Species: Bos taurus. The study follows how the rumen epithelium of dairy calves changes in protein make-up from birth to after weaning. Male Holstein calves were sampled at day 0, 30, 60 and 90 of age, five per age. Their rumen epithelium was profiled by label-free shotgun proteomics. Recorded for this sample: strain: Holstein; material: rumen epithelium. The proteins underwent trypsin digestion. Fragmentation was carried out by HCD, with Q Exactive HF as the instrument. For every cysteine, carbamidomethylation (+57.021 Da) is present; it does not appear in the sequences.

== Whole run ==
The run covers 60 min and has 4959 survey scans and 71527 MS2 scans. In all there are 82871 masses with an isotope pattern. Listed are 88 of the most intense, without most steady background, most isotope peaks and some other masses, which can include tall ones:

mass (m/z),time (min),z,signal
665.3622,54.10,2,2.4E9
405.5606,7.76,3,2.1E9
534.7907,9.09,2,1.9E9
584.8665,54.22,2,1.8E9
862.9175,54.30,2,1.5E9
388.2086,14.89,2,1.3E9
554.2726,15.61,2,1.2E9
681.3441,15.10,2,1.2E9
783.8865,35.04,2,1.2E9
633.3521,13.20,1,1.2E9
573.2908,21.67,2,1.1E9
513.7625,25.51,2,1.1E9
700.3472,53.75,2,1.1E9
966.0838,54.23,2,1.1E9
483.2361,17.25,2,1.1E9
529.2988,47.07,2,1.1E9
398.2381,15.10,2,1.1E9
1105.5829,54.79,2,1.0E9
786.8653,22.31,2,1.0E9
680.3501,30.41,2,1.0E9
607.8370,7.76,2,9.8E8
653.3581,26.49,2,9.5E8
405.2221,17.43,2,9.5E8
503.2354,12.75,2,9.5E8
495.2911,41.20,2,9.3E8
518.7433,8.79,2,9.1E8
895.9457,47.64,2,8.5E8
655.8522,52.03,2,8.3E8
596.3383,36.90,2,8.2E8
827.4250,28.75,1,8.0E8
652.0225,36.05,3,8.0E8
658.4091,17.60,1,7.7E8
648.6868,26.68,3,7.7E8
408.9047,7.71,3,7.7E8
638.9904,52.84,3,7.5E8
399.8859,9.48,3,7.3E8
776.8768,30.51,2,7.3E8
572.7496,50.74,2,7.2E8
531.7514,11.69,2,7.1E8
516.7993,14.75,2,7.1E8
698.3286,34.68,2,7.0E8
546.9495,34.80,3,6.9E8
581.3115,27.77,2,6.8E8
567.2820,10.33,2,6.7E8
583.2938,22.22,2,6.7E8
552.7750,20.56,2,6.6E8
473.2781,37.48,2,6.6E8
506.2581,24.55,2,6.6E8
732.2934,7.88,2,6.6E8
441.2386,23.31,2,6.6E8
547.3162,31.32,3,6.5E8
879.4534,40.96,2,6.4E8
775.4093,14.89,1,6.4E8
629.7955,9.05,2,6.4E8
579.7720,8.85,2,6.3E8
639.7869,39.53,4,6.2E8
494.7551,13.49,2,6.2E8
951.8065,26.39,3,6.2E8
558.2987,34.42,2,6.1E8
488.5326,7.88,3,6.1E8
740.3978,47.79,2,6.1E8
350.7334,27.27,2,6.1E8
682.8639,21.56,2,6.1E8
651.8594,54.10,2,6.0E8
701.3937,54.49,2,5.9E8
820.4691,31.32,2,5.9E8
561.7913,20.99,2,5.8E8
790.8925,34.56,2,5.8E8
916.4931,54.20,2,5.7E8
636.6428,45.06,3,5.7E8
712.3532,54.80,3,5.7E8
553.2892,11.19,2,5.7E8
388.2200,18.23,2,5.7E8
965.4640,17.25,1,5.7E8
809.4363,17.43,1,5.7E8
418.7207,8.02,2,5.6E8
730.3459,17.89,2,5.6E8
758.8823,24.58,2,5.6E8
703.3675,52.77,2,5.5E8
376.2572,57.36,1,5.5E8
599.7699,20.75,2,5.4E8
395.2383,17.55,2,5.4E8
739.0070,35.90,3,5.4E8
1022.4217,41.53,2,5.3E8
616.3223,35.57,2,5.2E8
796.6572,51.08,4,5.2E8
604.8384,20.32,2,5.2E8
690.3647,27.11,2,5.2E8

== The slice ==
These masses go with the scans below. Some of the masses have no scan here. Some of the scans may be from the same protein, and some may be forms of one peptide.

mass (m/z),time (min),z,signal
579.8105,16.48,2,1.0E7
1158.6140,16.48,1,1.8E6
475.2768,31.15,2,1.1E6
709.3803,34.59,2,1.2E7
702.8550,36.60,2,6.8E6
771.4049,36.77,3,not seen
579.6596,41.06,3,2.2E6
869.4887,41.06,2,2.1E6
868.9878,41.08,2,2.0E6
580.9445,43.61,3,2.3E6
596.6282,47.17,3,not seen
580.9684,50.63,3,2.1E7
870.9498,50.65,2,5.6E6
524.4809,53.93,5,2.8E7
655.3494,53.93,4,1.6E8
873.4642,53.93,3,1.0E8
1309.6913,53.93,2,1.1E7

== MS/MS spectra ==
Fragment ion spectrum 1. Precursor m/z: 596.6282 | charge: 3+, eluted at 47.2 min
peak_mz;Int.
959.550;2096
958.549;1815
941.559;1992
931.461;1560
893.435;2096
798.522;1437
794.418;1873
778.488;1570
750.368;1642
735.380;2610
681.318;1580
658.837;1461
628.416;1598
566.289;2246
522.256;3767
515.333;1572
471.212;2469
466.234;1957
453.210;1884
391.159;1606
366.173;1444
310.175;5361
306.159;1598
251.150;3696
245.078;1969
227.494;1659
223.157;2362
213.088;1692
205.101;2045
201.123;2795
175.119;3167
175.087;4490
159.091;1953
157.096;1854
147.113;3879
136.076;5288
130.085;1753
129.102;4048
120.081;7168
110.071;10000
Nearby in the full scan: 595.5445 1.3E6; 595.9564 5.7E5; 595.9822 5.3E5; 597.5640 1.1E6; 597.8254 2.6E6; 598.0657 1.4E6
Match: FWHISDLHLDPDYK isolated at M+2 0.90
Protein: Sphingomyelin phosphodiesterase acid like 3B (SMPDL3B, A0AAA9SEH6)
Matched peaks:
  110.071 imm. H
  120.081 imm. F
  129.102 y1-18
  130.085 y1-17
  136.076 imm. Y
  147.113 y1
  159.091 imm. W
  201.123 int. IS
  213.088 int. DP
  223.157 int. HI-28
  251.150 int. HI
  306.159 a2
  310.175 y2
  453.210 int. HISD
  471.212 b3
  522.256 y4
  566.289 b4-18
  750.368 y6
  893.435 precursor^2

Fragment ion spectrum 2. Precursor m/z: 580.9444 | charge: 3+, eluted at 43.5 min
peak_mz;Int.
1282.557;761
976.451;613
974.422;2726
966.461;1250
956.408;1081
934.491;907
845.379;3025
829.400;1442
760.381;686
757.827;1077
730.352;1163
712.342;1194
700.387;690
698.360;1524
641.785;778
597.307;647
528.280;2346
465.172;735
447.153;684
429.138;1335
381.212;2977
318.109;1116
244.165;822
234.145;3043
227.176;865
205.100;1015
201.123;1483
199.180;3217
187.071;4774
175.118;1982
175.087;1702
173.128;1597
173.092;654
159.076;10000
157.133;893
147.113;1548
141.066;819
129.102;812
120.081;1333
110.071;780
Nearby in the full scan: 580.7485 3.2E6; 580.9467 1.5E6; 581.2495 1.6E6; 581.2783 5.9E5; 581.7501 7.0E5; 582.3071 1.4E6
Match: LLTMNSDHMTFFQR 0.99
Protein: a variant or close relative of UDP-glucuronosyltransferase (UGT1A6, F6RHS8)
Matched peaks:
  110.071 imm. H
  120.081 imm. F
  175.118 y1
  199.180 a2
  227.176 b2
  597.307 y4
  641.785 y10^2
  698.360 y5
  757.827 y12^2
  829.400 y6
  966.461 y7
  1282.557 y10

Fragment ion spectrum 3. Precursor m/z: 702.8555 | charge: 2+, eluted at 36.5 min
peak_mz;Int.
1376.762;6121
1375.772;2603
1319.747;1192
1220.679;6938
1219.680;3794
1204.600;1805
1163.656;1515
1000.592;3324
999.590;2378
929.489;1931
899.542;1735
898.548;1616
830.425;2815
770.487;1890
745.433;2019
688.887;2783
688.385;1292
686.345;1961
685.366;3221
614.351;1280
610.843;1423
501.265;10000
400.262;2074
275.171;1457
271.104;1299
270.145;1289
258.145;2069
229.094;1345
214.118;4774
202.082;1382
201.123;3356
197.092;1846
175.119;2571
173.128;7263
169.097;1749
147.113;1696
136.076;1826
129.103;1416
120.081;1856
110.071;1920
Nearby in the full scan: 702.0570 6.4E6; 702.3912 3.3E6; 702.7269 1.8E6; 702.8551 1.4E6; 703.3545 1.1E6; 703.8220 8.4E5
Match: SLGSMVSEIPEQK 0.99
Protein: UDP-glucuronosyltransferase (UGT1A6, F6RHS8)
Matched peaks:
  129.103 y1-18
  147.113 y1
  173.128 a2
  201.123 b2
  258.145 b3
  275.171 y2
  501.265 y4
  614.351 y5
  830.425 y7
  929.489 y8
  1204.600 y11

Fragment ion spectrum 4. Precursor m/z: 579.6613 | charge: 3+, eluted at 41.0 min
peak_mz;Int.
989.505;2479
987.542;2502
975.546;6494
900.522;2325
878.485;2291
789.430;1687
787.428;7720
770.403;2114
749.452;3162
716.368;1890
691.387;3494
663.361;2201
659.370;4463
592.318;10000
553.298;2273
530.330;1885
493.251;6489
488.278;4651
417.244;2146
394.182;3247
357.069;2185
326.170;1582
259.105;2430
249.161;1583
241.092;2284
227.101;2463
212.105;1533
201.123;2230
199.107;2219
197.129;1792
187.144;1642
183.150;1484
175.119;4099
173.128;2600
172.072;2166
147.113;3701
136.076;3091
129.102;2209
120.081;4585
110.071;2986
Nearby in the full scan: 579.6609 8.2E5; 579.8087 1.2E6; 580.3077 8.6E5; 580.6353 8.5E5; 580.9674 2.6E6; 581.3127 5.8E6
Match: GHQAVVVAPEVNLYIK 0.99
Protein: a variant or close relative of UDP-glucuronosyltransferase (UGT1A6, F6RHS8)
Matched peaks:
  110.071 imm. H
  129.102 y1-18
  136.076 imm. Y
  147.113 y1
  199.107 int. PE-28
  227.101 int. PE
  326.170 int. PEV
  394.182 b4
  488.278 y8^2
  493.251 b5
  553.298 int. PEVNL
  592.318 b6
  691.387 b7
  749.452 y6
  975.546 y8

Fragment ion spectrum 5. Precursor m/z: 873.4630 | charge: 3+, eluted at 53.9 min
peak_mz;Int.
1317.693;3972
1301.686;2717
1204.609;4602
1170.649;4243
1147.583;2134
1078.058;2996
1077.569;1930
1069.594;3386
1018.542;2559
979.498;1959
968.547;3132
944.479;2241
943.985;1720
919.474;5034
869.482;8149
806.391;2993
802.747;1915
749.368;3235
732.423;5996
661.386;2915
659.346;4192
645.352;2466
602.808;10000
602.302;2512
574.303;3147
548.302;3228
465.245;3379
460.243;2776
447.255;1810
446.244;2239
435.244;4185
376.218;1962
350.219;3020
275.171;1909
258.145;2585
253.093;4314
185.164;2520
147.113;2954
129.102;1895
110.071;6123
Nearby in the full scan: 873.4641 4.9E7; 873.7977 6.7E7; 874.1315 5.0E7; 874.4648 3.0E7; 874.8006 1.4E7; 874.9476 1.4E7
Match: VIHDHFGIVEGLMTTVHAITATQK 0.99
Protein: Glyceraldehyde-3-phosphate dehydrogenase (GAPDH, P10096)
Matched peaks:
  110.071 imm. H
  129.102 y1-18
  147.113 y1
  185.164 a2
  253.093 int. HD
  258.145 y2-17
  275.171 y2
  350.219 b3
  376.218 y3
  435.244 y8^2
  447.255 y4
  460.243 b8^2
  465.245 b4
  548.302 y5
  574.303 b10^2
  602.302 b5
  602.808 b11^2
  659.346 b12^2
  661.386 y6
  732.423 y7
  749.368 b6
  802.747 y22^3
  806.391 b7
  869.482 y8
  919.474 b8
  943.985 b17^2
  944.479 b17^2 isotope
  968.547 y9
  979.498 b18^2
  1018.542 b9
  1069.594 y10
  1077.569 y20^2
  1147.583 b10
  1170.649 y11
  1204.609 b11
  1301.686 y12
  1317.693 b12

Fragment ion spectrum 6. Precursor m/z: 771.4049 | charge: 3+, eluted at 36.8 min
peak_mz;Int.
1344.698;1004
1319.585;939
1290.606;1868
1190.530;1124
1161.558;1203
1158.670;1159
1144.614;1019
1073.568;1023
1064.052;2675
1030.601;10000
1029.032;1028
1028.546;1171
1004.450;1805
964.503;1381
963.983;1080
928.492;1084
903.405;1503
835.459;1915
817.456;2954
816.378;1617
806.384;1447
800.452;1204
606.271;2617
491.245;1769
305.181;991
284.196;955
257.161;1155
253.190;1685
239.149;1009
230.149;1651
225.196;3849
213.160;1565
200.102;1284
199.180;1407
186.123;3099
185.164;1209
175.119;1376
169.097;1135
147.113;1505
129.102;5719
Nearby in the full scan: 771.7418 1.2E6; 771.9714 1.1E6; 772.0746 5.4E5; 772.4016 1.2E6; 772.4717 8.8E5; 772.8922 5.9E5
Match: GKAEAADLRPGDIIVSIN(deam)GESAK 0.90
Protein: PDZ and LIM domain protein 2 (PDLIM2, Q3T0C8)
Matched peaks:
  129.102 y1-18
  147.113 y1
  169.097 b2-17
  186.123 b2
  239.149 b3-18
  257.161 b3
  305.181 y3
  491.245 y5
  606.271 y6
  806.384 y8
  835.459 y16^2
  928.492 y18^2
  1028.546 y20^2
  1064.052 y21^2

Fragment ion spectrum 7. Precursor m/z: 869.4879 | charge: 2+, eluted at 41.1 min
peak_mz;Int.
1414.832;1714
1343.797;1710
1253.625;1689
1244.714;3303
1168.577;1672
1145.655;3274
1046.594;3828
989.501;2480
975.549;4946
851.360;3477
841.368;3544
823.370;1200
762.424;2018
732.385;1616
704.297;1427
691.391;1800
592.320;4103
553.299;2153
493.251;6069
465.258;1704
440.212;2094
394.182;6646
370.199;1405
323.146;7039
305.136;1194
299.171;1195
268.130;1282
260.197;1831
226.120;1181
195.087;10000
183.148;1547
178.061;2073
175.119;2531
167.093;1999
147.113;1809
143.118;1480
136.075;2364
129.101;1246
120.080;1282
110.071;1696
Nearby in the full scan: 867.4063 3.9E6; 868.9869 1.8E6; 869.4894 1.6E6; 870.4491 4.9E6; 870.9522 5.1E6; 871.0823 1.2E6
Match: GHQAVVVAPEVNLYIK isolated at M+1 0.99
Protein: a variant or close relative of UDP-glucuronosyltransferase (UGT1A6, F6RHS8)
Matched peaks:
  110.071 imm. H
  129.101 y1-18
  136.075 imm. Y
  147.113 y1
  167.093 a2
  195.087 b2
  260.197 y2
  299.171 int. QAV
  305.136 b3-18
  323.146 b3
  394.182 b4
  440.212 int. PEVN
  465.258 a5
  493.251 b5
  553.299 int. PEVNL
  592.320 b6
  691.391 b7
  762.424 b8
  975.549 y8
  1046.594 y9
  1145.655 y10
  1244.714 y11
  1343.797 y12
  1414.832 y13

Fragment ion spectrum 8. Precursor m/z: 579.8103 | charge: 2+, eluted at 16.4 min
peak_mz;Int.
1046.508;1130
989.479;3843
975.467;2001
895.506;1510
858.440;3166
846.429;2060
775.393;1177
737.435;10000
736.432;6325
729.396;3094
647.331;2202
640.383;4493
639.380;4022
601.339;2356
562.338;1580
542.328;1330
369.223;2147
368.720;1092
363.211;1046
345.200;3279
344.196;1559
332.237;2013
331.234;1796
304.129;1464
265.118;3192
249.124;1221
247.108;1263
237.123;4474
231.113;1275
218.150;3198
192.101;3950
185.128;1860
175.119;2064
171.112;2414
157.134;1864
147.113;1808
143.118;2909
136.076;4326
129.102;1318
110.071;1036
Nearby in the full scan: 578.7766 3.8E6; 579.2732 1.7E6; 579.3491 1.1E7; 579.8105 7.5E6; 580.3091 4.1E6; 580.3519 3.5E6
Match: YTGTPPPNLAK 0.99
Protein: UDP-glucuronosyltransferase (UGT1A6, F6RHS8)
Matched peaks:
  129.102 y1-18
  136.076 imm. Y
  147.113 y1
  218.150 y2
  237.123 a2
  247.108 b2-18
  265.118 b2
  304.129 b3-18
  331.234 y3
  368.720 y7^2
  542.328 y5
  639.380 y6
  736.432 y7

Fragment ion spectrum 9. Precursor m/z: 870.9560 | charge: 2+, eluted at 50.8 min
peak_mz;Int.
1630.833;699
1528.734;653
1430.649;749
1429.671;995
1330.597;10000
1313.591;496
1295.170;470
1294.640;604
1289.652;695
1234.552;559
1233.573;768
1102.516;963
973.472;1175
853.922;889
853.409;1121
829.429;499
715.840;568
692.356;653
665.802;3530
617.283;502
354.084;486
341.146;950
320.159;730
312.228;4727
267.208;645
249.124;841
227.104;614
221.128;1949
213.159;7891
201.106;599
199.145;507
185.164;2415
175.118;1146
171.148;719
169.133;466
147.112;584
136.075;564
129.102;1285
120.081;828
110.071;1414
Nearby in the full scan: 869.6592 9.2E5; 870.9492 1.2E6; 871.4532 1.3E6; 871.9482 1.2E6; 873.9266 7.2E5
Match: VLVVPMEGSHWLSMR 0.90
Protein: UDP-glucuronosyltransferase (UGT1A6, F6RHS8)
Matched peaks:
  110.071 imm. H
  171.148 int. VV-28
  175.118 y1
  185.164 a2
  199.145 int. VV
  213.159 b2
  312.228 b3
  617.283 y10^2
  665.802 y11^2
  692.356 y5
  829.429 y6
  973.472 y8
  1102.516 y9
  1233.573 y10
  1313.591 y11-17
  1330.597 y11
  1429.671 y12
  1528.734 y13

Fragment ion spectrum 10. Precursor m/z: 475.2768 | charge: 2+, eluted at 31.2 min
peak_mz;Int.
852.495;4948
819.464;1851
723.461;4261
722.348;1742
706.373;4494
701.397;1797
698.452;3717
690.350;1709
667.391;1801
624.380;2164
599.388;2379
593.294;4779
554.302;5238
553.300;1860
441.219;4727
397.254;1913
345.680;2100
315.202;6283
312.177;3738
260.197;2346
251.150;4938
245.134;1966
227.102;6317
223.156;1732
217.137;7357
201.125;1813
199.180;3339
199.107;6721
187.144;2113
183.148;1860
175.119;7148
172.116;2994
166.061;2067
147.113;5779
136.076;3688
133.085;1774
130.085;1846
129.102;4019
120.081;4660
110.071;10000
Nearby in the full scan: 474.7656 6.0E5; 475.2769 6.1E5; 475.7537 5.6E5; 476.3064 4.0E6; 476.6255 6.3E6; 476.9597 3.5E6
Match: PEVNLHIK 0.99
Protein: UDP-glucuronosyltransferase (UGT1A6, F6RHS8)
Matched peaks:
  110.071 imm. H
  129.102 y1-18
  130.085 y1-17
  147.113 y1
  199.107 a2
  227.102 b2
  260.197 y2
  345.680 b6^2
  397.254 y3
  553.300 b5
  624.380 y5
  690.350 b6
  723.461 y6
  852.495 y7

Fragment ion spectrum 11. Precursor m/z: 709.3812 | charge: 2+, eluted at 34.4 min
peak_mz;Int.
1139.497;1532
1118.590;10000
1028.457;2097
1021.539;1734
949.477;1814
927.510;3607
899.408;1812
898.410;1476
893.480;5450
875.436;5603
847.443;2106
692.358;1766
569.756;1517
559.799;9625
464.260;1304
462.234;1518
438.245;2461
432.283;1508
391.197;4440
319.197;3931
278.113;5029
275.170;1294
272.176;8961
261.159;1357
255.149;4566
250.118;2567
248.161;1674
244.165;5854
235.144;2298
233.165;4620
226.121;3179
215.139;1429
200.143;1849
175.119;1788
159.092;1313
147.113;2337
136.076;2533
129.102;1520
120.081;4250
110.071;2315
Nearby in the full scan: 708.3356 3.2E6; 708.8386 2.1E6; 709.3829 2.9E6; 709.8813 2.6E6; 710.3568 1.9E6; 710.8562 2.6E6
Match: WLPQNDLLGHPK 0.95 / WIPQNDLLGHPK 0.05
Protein: UDP-glucuronosyltransferase (UGT1A6, F6RHS8)
Matched peaks (first sequence):
  110.071 imm. H
  129.102 y1-18
  147.113 y1
  159.092 imm. W
  244.165 y2
  272.176 a2
  438.245 y4
  559.799 y10^2
  893.480 y8
  1021.539 y9
  1118.590 y10

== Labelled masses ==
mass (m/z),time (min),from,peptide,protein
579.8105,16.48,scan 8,YTGTPPPNLAK,UGT1A6
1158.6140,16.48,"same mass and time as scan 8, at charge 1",YTGTPPPNLAK,UGT1A6
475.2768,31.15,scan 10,PEVNLHIK,UGT1A6
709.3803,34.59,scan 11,WLPQNDLLGHPK,UGT1A6
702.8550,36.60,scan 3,SLGSMVSEIPEQK,UGT1A6
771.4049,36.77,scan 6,GKAEAADLRPGDIIVSIN(deam)GESAK,PDLIM2
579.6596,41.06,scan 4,GHQAVVVAPEVNLYIK,a variant or close relative of UGT1A6
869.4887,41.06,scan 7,GHQAVVVAPEVNLYIK isolated at M+1,a variant or close relative of UGT1A6
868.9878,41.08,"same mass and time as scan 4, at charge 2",GHQAVVVAPEVNLYIK,a variant or close relative of UGT1A6
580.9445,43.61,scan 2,LLTMNSDHMTFFQR,a variant or close relative of UGT1A6
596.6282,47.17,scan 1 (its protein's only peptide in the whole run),FWHISDLHLDPDYK isolated at M+2,SMPDL3B (rests on one peptide)
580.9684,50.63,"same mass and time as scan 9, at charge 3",VLVVPMEGSHWLSMR,UGT1A6
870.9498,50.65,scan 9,VLVVPMEGSHWLSMR,UGT1A6
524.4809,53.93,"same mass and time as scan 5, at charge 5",VIHDHFGIVEGLMTTVHAITATQK,GAPDH
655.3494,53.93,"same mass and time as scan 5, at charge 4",VIHDHFGIVEGLMTTVHAITATQK,GAPDH
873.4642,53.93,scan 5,VIHDHFGIVEGLMTTVHAITATQK,GAPDH
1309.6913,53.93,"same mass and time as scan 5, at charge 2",VIHDHFGIVEGLMTTVHAITATQK,GAPDH

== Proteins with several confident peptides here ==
- Scans 2, 3, 4, 7, 8, 9, 10 and 11: 7 peptides of UDP-glucuronosyltransferase (UGT1A6, F6RHS8) or of its close relatives.